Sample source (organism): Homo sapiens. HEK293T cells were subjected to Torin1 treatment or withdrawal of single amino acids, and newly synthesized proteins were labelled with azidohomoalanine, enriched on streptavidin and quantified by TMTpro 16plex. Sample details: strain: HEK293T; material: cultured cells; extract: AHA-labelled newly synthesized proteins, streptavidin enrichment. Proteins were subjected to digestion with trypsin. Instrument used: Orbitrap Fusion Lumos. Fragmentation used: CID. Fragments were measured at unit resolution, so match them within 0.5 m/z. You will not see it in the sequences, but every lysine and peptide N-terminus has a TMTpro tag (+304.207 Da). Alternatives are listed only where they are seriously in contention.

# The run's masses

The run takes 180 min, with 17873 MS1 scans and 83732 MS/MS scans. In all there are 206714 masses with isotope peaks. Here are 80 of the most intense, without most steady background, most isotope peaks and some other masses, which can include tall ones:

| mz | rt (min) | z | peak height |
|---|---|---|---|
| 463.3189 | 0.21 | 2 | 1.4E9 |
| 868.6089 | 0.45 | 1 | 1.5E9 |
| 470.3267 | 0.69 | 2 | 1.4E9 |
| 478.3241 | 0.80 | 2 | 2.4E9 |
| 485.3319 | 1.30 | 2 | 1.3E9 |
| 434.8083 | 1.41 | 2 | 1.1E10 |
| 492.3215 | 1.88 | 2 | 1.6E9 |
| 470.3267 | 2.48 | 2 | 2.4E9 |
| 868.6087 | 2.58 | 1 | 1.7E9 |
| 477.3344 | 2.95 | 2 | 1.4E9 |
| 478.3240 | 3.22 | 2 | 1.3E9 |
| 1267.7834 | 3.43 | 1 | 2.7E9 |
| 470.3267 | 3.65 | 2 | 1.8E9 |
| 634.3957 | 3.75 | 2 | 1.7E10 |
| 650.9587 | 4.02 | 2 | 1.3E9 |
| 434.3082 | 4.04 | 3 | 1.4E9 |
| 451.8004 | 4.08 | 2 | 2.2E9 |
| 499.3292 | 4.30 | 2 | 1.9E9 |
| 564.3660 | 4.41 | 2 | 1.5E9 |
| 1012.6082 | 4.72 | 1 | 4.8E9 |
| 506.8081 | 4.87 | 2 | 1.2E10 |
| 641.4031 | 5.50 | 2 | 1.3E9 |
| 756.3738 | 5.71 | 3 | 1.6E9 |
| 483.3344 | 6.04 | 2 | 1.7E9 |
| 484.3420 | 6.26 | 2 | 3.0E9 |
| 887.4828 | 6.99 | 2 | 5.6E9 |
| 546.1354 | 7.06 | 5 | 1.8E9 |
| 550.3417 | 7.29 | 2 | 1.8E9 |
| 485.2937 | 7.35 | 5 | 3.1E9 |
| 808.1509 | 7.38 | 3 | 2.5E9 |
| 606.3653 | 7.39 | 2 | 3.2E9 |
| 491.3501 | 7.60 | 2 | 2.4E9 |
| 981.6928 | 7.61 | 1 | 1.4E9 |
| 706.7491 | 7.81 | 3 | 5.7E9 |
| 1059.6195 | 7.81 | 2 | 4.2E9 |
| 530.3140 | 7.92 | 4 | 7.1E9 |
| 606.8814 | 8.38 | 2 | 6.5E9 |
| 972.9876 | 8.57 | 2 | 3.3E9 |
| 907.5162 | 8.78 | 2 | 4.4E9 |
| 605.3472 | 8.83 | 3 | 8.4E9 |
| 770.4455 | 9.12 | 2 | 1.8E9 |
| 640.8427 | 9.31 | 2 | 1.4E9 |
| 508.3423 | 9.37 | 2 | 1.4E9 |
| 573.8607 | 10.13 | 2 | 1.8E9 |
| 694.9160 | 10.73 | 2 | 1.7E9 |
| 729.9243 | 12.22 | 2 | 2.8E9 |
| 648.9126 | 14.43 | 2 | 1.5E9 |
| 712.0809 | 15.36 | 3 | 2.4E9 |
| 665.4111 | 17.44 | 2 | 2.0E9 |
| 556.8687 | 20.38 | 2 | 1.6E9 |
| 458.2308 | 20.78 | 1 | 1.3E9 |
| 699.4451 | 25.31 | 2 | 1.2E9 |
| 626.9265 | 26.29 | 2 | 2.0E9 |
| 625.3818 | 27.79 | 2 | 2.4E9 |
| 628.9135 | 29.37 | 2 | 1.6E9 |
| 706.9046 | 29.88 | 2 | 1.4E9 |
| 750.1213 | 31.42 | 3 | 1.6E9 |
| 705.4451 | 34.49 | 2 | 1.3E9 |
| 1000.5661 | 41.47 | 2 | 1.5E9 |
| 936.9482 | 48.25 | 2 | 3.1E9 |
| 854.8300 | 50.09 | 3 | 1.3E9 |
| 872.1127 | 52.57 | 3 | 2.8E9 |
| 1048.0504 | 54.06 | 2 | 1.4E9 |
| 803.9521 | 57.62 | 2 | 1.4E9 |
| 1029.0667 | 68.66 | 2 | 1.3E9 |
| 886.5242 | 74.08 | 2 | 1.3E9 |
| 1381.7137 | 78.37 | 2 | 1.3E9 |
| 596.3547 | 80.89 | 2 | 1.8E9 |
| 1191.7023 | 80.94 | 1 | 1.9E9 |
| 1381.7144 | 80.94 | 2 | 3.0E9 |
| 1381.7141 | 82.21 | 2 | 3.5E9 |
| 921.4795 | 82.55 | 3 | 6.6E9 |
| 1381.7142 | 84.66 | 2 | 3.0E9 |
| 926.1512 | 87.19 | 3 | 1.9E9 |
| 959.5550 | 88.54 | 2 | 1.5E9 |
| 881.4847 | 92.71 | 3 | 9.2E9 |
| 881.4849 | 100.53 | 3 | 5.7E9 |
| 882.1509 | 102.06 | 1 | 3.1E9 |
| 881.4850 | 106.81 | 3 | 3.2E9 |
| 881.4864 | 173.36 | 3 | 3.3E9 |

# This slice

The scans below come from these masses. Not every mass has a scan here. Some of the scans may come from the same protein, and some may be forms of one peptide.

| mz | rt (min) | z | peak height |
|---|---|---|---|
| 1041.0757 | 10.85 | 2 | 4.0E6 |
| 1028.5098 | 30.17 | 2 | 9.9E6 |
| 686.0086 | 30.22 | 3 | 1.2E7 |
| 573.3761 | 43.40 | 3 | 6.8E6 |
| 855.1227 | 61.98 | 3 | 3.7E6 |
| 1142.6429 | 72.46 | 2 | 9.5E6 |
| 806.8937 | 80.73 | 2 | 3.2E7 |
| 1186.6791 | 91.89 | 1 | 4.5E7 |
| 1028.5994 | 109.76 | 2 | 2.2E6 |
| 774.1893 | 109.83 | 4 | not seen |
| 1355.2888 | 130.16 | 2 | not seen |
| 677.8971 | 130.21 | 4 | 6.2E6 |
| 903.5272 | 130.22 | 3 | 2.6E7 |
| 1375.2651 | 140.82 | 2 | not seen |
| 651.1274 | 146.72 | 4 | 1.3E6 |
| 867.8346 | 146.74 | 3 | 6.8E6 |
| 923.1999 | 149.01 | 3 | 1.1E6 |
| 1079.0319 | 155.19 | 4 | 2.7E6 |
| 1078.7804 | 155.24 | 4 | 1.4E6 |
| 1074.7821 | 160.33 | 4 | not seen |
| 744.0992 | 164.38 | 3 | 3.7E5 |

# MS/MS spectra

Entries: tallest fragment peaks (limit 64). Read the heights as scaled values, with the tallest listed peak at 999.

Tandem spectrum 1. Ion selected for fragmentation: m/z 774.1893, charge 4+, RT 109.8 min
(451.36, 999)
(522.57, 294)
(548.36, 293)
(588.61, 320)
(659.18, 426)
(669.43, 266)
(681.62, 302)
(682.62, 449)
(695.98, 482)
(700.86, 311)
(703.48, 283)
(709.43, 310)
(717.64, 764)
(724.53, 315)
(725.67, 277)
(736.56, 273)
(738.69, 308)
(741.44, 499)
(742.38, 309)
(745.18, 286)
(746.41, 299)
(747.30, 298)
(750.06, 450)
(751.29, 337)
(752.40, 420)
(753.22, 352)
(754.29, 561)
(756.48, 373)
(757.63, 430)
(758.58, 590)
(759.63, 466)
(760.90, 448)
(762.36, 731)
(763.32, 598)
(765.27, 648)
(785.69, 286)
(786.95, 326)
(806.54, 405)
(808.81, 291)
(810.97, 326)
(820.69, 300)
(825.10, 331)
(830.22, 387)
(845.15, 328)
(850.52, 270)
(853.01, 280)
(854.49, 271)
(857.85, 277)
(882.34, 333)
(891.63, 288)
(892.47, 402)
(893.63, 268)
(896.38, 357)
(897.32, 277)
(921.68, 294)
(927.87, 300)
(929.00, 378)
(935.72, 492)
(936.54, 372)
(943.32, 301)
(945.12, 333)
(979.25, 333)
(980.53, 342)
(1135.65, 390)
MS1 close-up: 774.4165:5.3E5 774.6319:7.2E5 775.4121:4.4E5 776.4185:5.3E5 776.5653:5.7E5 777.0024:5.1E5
Proposed sequence: unknown

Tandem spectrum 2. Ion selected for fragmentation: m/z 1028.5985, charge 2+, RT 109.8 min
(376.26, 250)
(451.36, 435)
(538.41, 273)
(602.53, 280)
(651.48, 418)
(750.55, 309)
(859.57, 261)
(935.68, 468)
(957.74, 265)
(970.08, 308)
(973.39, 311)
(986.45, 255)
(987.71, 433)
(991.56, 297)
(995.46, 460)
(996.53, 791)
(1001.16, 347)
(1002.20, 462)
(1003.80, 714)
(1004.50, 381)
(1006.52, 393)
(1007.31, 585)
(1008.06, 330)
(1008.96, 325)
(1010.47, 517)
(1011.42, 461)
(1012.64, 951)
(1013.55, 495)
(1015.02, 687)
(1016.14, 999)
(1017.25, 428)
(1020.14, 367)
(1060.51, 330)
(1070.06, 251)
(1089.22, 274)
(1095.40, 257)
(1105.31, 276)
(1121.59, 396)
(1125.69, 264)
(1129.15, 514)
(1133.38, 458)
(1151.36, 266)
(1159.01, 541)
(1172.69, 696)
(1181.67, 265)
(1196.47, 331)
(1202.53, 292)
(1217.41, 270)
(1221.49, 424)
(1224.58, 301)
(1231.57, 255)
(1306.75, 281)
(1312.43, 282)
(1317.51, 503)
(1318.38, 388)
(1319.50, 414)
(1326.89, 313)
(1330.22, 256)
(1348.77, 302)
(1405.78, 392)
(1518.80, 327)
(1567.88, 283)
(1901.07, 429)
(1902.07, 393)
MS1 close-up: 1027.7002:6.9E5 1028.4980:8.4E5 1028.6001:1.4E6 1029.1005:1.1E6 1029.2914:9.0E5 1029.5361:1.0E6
Proposed sequence: ALLQEFDNAVLSK
Assignment confidence: almost certain, 99%
From: Kinesin-like protein KIF23 (KIF23, Q02241)
Explained peaks: [(376.26, "b1"), (451.36, "y1"), (538.41, "y2"), (602.53, "b3"), (651.48, "y3"), (750.55, "y4"), (859.57, "b5"), (935.68, "y6"), (1006.52, "b6"), (1121.59, "b7"), (1306.75, "b9"), (1326.89, "y9"), (1405.78, "b10"), (1518.80, "b11"), (1567.88, "y11")]

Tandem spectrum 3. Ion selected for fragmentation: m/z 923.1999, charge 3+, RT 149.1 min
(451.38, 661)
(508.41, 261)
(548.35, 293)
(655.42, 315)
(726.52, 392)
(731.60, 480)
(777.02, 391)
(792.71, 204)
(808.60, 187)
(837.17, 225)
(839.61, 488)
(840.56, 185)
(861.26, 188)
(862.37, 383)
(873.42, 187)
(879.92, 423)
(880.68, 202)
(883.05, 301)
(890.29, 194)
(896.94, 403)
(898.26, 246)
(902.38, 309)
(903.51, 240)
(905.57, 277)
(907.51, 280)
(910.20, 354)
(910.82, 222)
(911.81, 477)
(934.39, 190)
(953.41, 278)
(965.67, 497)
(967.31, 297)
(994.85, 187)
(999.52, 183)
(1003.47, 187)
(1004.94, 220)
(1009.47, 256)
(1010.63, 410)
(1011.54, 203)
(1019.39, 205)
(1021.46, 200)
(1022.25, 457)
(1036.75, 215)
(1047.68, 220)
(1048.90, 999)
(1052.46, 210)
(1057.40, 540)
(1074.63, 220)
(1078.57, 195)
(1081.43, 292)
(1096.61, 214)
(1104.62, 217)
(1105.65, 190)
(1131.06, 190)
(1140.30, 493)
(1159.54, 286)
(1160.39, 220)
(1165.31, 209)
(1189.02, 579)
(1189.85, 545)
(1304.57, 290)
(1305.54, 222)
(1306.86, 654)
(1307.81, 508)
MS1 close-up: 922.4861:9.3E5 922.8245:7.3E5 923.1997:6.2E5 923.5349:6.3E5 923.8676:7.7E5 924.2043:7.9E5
Proposed sequence: SPPYIFSPIPFLGHAIAFGK
Assignment confidence: almost certain, 99%
From: Lanosterol 14-alpha demethylase (CYP51A1, Q16850)
Explained peaks: [(451.38, "y1"), (508.41, "y2"), (655.42, "y3"), (726.52, "y4"), (731.60, "y11^2+"), (839.61, "y5"), (840.56, "y5 iso1"), (861.26, "b13^2+"), (879.92, "y14^2+"), (1047.68, "y7"), (1057.40, "b17^2+"), (1078.57, "b7-18"), (1096.61, "b7"), (1104.62, "y8"), (1105.65, "y8 iso1"), (1140.30, "y18^2+"), (1159.54, "b19^2+"), (1189.02, "y19^2+"), (1306.86, "b9"), (1307.81, "b9 iso1")]

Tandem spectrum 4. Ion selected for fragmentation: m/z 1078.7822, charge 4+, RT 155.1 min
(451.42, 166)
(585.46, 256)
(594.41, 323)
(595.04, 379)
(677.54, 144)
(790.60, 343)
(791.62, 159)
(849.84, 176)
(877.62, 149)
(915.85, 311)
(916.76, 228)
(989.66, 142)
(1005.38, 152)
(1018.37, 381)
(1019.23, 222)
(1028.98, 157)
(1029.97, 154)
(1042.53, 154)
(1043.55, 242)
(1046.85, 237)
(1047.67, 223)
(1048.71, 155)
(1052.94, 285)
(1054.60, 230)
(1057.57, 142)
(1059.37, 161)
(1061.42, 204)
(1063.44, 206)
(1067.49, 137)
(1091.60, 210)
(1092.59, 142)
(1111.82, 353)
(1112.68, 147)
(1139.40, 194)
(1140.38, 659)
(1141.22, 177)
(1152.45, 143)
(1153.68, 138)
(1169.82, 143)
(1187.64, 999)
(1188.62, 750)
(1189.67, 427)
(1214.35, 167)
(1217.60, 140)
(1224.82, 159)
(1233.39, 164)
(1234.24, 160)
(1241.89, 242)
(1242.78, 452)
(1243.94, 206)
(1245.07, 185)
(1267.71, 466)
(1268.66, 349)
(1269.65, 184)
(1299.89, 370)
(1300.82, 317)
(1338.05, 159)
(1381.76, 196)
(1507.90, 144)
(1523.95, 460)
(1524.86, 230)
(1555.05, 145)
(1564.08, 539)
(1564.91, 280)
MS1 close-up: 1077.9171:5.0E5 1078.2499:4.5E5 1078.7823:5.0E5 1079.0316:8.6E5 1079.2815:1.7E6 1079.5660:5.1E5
Proposed sequence: TLSAISSSTDPTSYDGFGPFM[Oxidation]PGFDIIPYNDLPALER
Assignment confidence: highly likely, 90%
From: Ornithine aminotransferase, mitochondrial (OAT, P04181)
Explained peaks: [(585.46, "y5"), (594.41, "y10^2+"), (677.54, "b4"), (790.60, "b5"), (791.62, "b5 iso1"), (877.62, "b6"), (1046.85, "b18^2+"), (1187.64, "y10"), (1188.62, "y10 iso1"), (1233.39, "b21-18^2+ or y22-17^2+"), (1241.89, "y22^2+"), (1267.71, "b10"), (1268.66, "b10 iso1"), (1300.82, "y11")]

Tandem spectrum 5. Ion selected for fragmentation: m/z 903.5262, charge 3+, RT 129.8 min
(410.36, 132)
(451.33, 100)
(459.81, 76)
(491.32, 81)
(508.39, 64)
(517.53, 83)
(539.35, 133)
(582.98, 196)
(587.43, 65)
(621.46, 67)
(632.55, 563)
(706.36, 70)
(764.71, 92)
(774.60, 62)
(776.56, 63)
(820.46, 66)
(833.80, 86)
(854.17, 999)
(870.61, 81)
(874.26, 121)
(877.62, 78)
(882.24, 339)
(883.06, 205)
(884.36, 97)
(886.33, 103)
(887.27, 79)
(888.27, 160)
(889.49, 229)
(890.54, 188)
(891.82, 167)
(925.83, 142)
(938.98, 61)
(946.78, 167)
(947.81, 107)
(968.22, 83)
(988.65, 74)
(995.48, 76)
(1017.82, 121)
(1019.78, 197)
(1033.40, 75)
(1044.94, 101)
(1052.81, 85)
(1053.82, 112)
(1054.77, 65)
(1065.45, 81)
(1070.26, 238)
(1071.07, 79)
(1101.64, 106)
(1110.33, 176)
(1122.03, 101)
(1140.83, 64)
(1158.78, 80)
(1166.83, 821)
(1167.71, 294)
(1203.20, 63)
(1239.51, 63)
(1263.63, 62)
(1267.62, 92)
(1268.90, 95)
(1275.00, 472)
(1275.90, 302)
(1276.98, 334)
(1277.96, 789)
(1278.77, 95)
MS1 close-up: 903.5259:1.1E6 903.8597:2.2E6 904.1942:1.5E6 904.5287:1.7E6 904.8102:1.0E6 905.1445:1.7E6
Proposed sequence: WLAVDYENVRPDIVLLGK
Assignment confidence: almost certain, 99%
From: Ornithine aminotransferase, mitochondrial (OAT, P04181)
Explained peaks: [(451.33, "y1"), (491.32, "b1"), (508.39, "y2"), (621.46, "y3"), (764.71, "y11^2+"), (774.60, "b4"), (833.80, "y5"), (882.24, "b12^2+"), (889.49, "b5"), (946.78, "y6"), (947.81, "y6 iso1"), (968.22, "y14^2+"), (1017.82, "y15^2+"), (1140.83, "y8-18"), (1158.78, "y8"), (1267.62, "a8")]

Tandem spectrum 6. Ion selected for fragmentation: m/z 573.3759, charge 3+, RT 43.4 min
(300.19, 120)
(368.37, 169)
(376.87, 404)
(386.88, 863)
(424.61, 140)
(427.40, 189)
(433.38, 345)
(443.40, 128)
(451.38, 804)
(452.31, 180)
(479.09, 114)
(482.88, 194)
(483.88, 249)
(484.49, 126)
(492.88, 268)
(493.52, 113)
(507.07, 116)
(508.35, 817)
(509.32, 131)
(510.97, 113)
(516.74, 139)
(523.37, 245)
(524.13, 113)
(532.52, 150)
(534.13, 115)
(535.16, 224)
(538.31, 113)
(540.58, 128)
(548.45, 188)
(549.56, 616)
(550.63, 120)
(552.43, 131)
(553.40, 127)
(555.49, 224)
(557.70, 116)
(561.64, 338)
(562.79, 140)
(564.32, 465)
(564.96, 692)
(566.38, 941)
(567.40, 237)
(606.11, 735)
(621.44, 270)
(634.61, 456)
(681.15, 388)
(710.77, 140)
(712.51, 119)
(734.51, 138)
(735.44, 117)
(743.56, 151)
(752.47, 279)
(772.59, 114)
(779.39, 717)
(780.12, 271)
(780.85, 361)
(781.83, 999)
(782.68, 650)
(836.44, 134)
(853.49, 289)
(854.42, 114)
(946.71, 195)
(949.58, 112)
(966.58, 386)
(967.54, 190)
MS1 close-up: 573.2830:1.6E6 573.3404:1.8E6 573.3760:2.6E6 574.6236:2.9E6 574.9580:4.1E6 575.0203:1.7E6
Against scan 5, the neutral mass is about 990.45 Da lighter. Shared peaks include scan 5's y1, y2, y3 and y6. Moved by the same mass, divided by the ion's charge: scan 5's b12^2+ to 386.88 (b4^2+ here).
Proposed sequence: VRPDIVLLGK
Assignment confidence: almost certain, 99%
From: Ornithine aminotransferase, mitochondrial (OAT, P04181)
Explained peaks: [(386.88, "b4^2+"), (433.38, "y1-18"), (443.40, "b5^2+"), (451.38, "y1"), (452.31, "y1 iso1"), (492.88, "b6^2+"), (508.35, "y2"), (509.32, "y2 iso1"), (549.56, "b7^2+"), (606.11, "b8^2+"), (621.44, "y3"), (634.61, "b9^2+"), (734.51, "y4"), (772.59, "b4"), (946.71, "y6")]

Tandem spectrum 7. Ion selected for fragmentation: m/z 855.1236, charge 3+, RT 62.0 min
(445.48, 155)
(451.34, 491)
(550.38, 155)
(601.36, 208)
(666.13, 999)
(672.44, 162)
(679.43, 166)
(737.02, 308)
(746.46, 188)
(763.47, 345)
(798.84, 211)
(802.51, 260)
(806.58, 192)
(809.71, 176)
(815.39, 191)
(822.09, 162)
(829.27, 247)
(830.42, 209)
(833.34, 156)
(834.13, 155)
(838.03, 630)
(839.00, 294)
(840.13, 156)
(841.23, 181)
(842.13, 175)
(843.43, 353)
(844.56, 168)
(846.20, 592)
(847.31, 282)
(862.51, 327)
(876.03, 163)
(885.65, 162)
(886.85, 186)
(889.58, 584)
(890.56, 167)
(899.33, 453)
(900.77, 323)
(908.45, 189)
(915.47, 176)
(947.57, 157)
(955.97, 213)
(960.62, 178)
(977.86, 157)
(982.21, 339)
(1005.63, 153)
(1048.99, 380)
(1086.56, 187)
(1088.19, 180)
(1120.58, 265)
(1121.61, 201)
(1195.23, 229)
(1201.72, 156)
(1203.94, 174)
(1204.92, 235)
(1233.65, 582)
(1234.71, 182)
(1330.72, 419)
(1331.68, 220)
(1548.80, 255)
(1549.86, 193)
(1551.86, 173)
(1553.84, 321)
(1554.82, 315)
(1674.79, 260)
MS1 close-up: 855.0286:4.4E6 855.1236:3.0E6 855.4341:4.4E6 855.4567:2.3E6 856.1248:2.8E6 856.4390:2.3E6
Proposed sequence: TEVEVEELPPIDHGIPITDR
Assignment confidence: highly likely, 90%
From: Protein IMPACT (IMPACT, Q9P2X3)
Explained peaks: [(601.36, "y5"), (666.13, "y12^2+"), (763.47, "b4"), (862.51, "b5"), (900.77, "y16^2+"), (908.45, "y8"), (982.21, "b15^2+"), (1120.58, "b7"), (1121.61, "b7 iso1"), (1195.23, "b19^2+"), (1233.65, "y11 or b8"), (1330.72, "y12 or b9")]

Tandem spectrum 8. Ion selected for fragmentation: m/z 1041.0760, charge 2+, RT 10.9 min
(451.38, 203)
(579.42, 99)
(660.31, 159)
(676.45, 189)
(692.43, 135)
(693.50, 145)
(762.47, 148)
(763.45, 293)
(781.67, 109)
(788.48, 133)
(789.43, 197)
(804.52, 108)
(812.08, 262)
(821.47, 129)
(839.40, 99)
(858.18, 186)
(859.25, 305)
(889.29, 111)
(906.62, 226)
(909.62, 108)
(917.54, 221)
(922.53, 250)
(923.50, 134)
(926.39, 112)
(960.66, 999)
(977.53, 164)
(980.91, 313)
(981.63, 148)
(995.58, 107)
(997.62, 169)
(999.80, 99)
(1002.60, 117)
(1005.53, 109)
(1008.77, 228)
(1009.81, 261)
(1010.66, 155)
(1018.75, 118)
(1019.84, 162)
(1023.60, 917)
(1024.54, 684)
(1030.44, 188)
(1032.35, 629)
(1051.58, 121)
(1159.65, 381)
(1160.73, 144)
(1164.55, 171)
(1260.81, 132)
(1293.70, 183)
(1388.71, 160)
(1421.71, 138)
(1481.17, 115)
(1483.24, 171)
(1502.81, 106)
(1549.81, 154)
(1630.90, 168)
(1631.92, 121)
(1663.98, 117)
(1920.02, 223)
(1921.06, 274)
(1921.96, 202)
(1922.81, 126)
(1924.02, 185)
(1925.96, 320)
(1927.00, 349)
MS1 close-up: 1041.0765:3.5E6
Proposed sequence: NLQQELETQNQK
Assignment confidence: almost certain, 99%
From: Kinesin-like protein KIF23 (KIF23, Q02241)
Explained peaks: [(451.38, "y1"), (579.42, "y2"), (660.31, "b3"), (676.45, "y3-17"), (693.50, "y3"), (788.48, "b4"), (804.52, "y4-17"), (821.47, "y4"), (917.54, "b5"), (922.53, "y5"), (923.50, "y5 iso1"), (1002.60, "a6"), (1032.35, "prec-18^2+"), (1051.58, "y6"), (1159.65, "b7"), (1160.73, "b7 iso1"), (1164.55, "y7"), (1260.81, "b8"), (1293.70, "y8"), (1388.71, "b9"), (1421.71, "y9"), (1502.81, "b10"), (1549.81, "y10"), (1630.90, "b11"), (1631.92, "b11 iso1")]

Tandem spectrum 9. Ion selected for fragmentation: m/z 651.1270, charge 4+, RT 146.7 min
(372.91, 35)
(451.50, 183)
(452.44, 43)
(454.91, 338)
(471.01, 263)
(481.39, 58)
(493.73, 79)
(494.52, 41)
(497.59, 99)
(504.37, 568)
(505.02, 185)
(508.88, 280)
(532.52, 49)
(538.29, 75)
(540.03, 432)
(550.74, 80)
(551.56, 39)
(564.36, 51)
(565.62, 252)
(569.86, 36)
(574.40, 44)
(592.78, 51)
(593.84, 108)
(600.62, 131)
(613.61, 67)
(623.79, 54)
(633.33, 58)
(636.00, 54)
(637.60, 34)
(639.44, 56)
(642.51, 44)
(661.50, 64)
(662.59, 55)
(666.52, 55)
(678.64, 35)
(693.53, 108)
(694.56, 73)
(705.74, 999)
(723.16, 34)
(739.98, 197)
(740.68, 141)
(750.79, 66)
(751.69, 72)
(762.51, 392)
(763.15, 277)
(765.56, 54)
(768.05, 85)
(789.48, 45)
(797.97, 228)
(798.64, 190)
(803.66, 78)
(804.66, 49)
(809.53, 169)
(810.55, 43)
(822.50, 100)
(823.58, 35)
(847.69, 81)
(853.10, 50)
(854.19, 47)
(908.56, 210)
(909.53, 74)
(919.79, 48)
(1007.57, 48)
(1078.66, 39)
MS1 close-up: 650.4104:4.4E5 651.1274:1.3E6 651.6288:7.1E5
Proposed sequence: ELFDVVANPLVNDLIHGK
Assignment confidence: almost certain, 99%
From: Kinesin-like protein KIF23 (KIF23, Q02241)
Explained peaks: [(451.50, "y1"), (452.44, "y1 iso1"), (454.91, "b5^2+"), (471.01, "y10^3+"), (504.37, "b6^2+"), (508.88, "y11^3+"), (540.03, "b7^2+"), (565.62, "y13^3+"), (600.62, "y8^2+"), (666.52, "a3"), (705.74, "y10^2+"), (740.68, "y4-18"), (762.51, "y11^2+"), (797.97, "y12^2+"), (809.53, "b4"), (810.55, "b4 iso1"), (847.69, "y13^2+"), (908.56, "b5"), (909.53, "b5 iso1"), (1007.57, "b6"), (1078.66, "b7")]

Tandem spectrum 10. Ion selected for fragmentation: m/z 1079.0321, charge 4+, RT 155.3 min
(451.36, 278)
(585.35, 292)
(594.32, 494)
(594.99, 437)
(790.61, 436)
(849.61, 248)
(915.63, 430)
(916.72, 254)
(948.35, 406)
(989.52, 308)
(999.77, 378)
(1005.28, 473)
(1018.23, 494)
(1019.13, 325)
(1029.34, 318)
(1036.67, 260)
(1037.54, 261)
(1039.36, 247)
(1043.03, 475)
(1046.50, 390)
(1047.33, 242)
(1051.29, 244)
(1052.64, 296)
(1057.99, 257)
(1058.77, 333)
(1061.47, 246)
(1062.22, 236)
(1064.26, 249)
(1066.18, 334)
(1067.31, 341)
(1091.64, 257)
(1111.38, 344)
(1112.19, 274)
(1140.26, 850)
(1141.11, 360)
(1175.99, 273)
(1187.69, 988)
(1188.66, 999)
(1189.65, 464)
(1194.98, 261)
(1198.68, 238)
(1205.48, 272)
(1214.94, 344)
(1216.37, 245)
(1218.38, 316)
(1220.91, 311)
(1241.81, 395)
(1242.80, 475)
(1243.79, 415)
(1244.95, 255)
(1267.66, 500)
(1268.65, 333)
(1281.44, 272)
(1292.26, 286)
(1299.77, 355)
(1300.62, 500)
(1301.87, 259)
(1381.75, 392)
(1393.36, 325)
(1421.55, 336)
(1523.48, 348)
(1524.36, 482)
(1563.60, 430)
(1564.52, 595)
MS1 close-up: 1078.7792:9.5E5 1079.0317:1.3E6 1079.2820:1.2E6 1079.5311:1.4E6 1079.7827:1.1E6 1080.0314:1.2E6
Proposed sequence: TLSAISSSTDPTSYDGFGPFM[Oxidation]PGFDIIPYNDLPALER via the M+1 peak
Assignment confidence: more likely than not, 70%
Other candidates: TLSAISSSTDPTSYDGFGPFM[Oxidation]PGFDIIPYN[Deamidated]DLPALER (less likely, 10%)
Deamidation and a 13C precursor both add about 1 Da.
From: Ornithine aminotransferase, mitochondrial (OAT, P04181), if the peptide is right
Explained peaks under the best match: [(585.35, "y5"), (790.61, "b5"), (1037.54, "b18-18^2+"), (1046.50, "b18^2+"), (1111.38, "y19^2+"), (1187.69, "y10"), (1241.81, "y22^2+"), (1267.66, "b10"), (1268.65, "b10 iso1"), (1300.62, "y11"), (1523.48, "y27^2+"), (1563.60, "b27^2+")]

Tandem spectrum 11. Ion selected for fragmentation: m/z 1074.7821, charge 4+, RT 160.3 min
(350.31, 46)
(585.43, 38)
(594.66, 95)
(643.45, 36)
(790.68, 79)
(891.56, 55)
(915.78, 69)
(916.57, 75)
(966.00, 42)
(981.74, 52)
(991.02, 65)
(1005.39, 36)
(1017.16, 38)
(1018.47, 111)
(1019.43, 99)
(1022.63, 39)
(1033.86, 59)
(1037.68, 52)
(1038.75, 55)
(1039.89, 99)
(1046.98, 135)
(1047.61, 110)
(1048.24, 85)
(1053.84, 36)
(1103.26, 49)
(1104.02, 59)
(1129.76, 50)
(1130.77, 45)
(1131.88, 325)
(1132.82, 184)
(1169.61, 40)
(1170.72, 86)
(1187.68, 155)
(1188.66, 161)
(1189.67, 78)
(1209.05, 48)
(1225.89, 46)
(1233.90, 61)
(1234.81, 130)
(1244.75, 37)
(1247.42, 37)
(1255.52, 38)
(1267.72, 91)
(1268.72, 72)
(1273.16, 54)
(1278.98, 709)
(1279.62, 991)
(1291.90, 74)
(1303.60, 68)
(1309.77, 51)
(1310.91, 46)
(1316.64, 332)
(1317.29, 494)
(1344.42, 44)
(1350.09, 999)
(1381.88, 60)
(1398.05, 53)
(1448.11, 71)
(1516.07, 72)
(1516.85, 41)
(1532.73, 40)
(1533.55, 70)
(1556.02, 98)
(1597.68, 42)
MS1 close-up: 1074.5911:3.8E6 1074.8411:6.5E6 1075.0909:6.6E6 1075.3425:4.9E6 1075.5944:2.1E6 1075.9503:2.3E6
Relative to scan 4, this peptide measures about 16.00 Da lighter. Recurring here: scan 4's b5, b10, b18^2+, y5, y10 and y10^2+.
Proposed sequence: TLSAISSSTDPTSYDGFGPFMPGFDIIPYNDLPALER
Assignment confidence: about even, 60%
From: Ornithine aminotransferase, mitochondrial (OAT, P04181), if the peptide is right
Explained peaks: [(585.43, "y5"), (594.66, "y10^2+"), (790.68, "b5"), (1037.68, "b18-18^2+"), (1046.98, "b18^2+"), (1103.26, "y19^2+"), (1131.88, "y20^2+"), (1169.61, "y10-18"), (1170.72, "y10-17"), (1187.68, "y10"), (1267.72, "b10"), (1268.72, "b10 iso1")]

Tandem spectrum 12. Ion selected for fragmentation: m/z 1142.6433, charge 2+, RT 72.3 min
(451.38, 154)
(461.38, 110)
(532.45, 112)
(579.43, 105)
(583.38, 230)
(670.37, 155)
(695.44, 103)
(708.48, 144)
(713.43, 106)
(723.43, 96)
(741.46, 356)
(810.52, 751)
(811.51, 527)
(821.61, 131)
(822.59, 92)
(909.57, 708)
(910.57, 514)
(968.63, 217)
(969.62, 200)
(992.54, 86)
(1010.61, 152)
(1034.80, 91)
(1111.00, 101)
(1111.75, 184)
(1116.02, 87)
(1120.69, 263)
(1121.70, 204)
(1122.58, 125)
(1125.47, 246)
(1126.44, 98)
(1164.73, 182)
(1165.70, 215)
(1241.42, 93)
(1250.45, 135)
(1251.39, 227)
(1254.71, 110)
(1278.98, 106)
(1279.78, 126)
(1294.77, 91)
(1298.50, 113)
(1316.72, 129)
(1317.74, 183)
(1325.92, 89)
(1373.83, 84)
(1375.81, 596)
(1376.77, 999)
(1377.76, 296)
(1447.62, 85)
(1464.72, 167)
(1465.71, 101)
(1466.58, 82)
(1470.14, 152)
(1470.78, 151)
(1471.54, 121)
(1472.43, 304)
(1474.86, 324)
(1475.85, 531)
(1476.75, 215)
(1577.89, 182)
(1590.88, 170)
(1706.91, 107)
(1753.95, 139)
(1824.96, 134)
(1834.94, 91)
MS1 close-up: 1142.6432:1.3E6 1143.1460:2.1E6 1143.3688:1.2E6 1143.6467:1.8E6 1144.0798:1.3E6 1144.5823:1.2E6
Proposed sequence: GVAYDVPNPVFLEQK
Assignment confidence: almost certain, 99%
From: Lanosterol 14-alpha demethylase (CYP51A1, Q16850)
Explained peaks: [(451.38, "y1"), (461.38, "b2"), (532.45, "b3"), (579.43, "y2"), (695.44, "b4"), (708.48, "y3"), (810.52, "b5"), (821.61, "y4"), (909.57, "b6"), (910.57, "b6 iso1"), (968.63, "y5"), (1120.69, "b8"), (1121.70, "b8 iso1"), (1164.73, "y7"), (1316.72, "b10"), (1375.81, "y9"), (1474.86, "y10")]

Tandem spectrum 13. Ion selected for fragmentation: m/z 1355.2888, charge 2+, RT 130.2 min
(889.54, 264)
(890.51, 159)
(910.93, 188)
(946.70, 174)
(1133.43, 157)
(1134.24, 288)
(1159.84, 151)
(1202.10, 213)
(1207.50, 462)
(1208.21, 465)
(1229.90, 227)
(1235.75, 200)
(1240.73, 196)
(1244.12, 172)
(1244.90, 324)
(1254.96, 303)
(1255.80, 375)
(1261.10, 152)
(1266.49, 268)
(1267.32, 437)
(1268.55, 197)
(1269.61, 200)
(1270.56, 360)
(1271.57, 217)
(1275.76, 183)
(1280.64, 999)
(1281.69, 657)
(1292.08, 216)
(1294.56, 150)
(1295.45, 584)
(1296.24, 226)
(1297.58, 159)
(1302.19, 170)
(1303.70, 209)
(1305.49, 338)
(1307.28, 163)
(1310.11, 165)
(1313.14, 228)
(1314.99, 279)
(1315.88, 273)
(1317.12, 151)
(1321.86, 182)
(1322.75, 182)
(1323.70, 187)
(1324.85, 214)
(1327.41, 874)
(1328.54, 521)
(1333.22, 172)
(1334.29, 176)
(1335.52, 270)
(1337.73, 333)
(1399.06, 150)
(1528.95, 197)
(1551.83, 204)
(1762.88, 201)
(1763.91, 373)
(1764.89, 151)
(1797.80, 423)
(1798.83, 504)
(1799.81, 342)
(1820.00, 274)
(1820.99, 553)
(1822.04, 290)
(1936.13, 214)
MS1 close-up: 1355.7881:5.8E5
Proposed sequence: WLAVDYEN[Deamidated]VRPDIVLLGK
Assignment confidence: less likely, 20%
Other candidates: WLAVDYENVRPDIVLLGK via the M+1 peak (less likely, 10%)
Deamidation and a 13C precursor both add about 1 Da.
From: Ornithine aminotransferase, mitochondrial (OAT, P04181), if the peptide is right
Explained peaks under the best match: [(889.54, "b5"), (890.51, "b5 iso1"), (946.70, "y6"), (1314.99, "y9"), (1315.88, "y9 iso1"), (1528.95, "y11"), (1551.83, "b10"), (1763.91, "b12"), (1764.89, "b12 iso1"), (1820.99, "y13"), (1822.04, "y13 iso1"), (1936.13, "y14")]

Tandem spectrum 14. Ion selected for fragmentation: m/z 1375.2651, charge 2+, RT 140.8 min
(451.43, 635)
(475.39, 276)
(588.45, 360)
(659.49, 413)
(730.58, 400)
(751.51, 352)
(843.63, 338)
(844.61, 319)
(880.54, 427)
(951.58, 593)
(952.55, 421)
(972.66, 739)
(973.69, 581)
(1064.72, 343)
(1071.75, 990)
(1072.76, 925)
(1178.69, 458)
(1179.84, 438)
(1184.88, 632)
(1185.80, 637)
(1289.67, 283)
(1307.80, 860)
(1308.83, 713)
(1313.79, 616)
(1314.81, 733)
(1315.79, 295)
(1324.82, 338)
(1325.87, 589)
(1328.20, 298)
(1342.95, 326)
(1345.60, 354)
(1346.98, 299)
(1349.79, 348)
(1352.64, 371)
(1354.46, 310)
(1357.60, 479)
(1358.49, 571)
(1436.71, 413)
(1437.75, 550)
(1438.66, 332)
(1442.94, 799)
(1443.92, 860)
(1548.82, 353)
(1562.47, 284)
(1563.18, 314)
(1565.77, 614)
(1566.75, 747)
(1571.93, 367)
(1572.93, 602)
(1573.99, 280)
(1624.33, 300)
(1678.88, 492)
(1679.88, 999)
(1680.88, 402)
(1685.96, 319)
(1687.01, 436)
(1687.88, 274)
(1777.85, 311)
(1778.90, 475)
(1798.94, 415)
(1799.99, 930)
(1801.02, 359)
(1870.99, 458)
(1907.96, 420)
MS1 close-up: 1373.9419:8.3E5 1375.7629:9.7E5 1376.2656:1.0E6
Proposed sequence: VAIAALEVLEEENLAENADK
Assignment confidence: highly likely, 90%
From: Ornithine aminotransferase, mitochondrial (OAT, P04181)
Explained peaks: [(451.43, "y1"), (475.39, "b2"), (588.45, "b3"), (659.49, "b4"), (730.58, "b5"), (751.51, "y4"), (843.63, "b6"), (880.54, "y5"), (951.58, "y6"), (952.55, "y6 iso1"), (972.66, "b7"), (973.69, "b7 iso1"), (1064.72, "y7"), (1071.75, "b8"), (1178.69, "y8"), (1184.88, "b9"), (1289.67, "y9-18"), (1307.80, "y9"), (1308.83, "y9 iso1"), (1313.79, "b10"), (1436.71, "y10"), (1442.94, "b11"), (1443.92, "b11 iso1"), (1565.77, "y11"), (1566.75, "y11 iso1"), (1571.93, "b12"), (1678.88, "y12"), (1685.96, "b13"), (1777.85, "y13")]

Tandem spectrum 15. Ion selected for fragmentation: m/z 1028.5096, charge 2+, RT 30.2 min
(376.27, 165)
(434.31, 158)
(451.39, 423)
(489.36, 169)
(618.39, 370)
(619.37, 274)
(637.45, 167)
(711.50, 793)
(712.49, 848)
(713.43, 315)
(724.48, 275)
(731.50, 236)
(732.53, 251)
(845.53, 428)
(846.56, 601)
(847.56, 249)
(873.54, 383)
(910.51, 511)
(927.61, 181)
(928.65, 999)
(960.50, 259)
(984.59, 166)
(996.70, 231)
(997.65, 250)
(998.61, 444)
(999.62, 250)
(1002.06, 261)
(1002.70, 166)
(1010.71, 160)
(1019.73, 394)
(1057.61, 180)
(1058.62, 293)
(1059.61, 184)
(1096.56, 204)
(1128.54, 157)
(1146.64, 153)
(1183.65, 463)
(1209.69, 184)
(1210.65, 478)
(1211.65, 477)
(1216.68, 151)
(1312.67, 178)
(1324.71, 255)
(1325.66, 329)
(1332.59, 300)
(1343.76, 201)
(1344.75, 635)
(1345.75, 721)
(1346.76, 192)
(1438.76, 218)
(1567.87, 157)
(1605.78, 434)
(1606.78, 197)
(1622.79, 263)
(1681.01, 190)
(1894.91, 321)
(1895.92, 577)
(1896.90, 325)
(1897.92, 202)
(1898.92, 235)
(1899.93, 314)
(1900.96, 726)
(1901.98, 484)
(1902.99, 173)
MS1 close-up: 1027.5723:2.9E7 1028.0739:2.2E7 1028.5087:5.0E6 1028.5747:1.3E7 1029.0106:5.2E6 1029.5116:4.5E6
Proposed sequence: EYFESWGESGEK
Assignment confidence: almost certain, 99%
From: Lanosterol 14-alpha demethylase (CYP51A1, Q16850)
Explained peaks: [(434.31, "b1"), (451.39, "y1"), (637.45, "y3"), (724.48, "y4"), (845.53, "a4"), (873.54, "b4"), (910.51, "y6"), (960.50, "b5"), (1019.73, "prec-18^2+"), (1096.56, "y7"), (1128.54, "b6-18"), (1146.64, "b6"), (1183.65, "y8"), (1312.67, "y9"), (1332.59, "b8"), (1605.78, "b11"), (1606.78, "b11 iso1"), (1622.79, "y11")]

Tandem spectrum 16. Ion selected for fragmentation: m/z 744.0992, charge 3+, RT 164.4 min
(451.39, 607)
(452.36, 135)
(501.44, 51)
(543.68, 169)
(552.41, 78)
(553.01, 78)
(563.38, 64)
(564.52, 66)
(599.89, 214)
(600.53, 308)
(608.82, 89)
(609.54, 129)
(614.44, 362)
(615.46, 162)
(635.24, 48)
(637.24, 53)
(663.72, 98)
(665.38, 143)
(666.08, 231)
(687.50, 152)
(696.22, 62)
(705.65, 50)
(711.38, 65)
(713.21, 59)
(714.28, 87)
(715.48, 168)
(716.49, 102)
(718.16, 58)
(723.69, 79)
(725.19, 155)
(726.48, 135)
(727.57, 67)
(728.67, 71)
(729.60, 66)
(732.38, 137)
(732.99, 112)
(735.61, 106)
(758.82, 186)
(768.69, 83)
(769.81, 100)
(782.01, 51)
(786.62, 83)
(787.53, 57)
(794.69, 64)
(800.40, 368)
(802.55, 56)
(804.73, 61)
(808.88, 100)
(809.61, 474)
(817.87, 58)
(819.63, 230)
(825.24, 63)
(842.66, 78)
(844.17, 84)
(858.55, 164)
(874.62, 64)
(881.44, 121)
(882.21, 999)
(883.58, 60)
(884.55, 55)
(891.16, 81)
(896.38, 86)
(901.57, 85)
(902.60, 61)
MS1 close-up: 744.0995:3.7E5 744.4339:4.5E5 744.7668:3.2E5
Proposed sequence: IDDILQTLLDATYK
Assignment confidence: almost certain, 99%
From: Lanosterol 14-alpha demethylase (CYP51A1, Q16850)
Explained peaks: [(451.39, "y1"), (452.36, "y1 iso1"), (564.52, "y7^2+"), (608.82, "b8^2+"), (614.44, "y2"), (615.46, "y2 iso1"), (665.38, "b9^2+"), (715.48, "y3"), (716.49, "y3 iso1"), (735.61, "y10^2+"), (758.82, "b11^2+"), (786.62, "y4"), (874.62, "b5"), (901.57, "y5"), (902.60, "y5 iso1")]

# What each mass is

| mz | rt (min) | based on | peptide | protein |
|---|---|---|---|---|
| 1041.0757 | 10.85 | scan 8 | NLQQELETQNQK | KIF23 |
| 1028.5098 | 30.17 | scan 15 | EYFESWGESGEK | CYP51A1 |
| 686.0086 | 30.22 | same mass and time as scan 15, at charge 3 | EYFESWGESGEK | CYP51A1 |
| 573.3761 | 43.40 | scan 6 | VRPDIVLLGK | OAT |
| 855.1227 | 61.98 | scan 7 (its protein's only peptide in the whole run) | TEVEVEELPPIDHGIPITDR | IMPACT (rests on one peptide) |
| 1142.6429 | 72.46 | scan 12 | GVAYDVPNPVFLEQK | CYP51A1 |
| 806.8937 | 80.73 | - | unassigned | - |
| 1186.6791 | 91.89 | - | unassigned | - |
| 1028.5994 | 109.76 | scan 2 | ALLQEFDNAVLSK | KIF23 |
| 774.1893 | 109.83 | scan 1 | unassigned | - |
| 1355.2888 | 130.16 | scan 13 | WLAVDYEN[Deamidated]VRPDIVLLGK (only a guess) | OAT, if the peptide is right |
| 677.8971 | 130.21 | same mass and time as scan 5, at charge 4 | WLAVDYENVRPDIVLLGK | OAT |
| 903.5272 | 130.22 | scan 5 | WLAVDYENVRPDIVLLGK | OAT |
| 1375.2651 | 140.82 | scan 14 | VAIAALEVLEEENLAENADK | OAT |
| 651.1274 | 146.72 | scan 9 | ELFDVVANPLVNDLIHGK | KIF23 |
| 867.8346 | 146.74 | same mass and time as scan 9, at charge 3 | ELFDVVANPLVNDLIHGK | KIF23 |
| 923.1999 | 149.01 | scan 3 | SPPYIFSPIPFLGHAIAFGK | CYP51A1 |
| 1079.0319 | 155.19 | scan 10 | TLSAISSSTDPTSYDGFGPFM[Oxidation]PGFDIIPYNDLPALER via the M+1 peak (uncertain) | OAT, if the peptide is right |
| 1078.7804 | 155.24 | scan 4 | TLSAISSSTDPTSYDGFGPFM[Oxidation]PGFDIIPYNDLPALER | OAT |
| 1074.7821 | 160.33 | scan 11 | TLSAISSSTDPTSYDGFGPFMPGFDIIPYNDLPALER (uncertain) | OAT, if the peptide is right |
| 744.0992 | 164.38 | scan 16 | IDDILQTLLDATYK | CYP51A1 |

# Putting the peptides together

- Scans 2, 8 and 9: 3 peptides of Kinesin-like protein KIF23 (KIF23, Q02241). These scans cover residues 87-104, 524-536 and 588-599 of its 960 residues.
- Scans 3, 12, 15 and 16: 4 peptides of Lanosterol 14-alpha demethylase (CYP51A1, Q16850). These scans cover residues 66-85, 148-162, 187-198 and 284-297 of its 509 residues.
- Scans 4, 5, 6 and 14: 4 peptides of Ornithine aminotransferase, mitochondrial (OAT, P04181). These scans cover residues 181-217, 275-292 and 332-351 of its 439 residues. Scans 10, 11 and 13 may belong here too.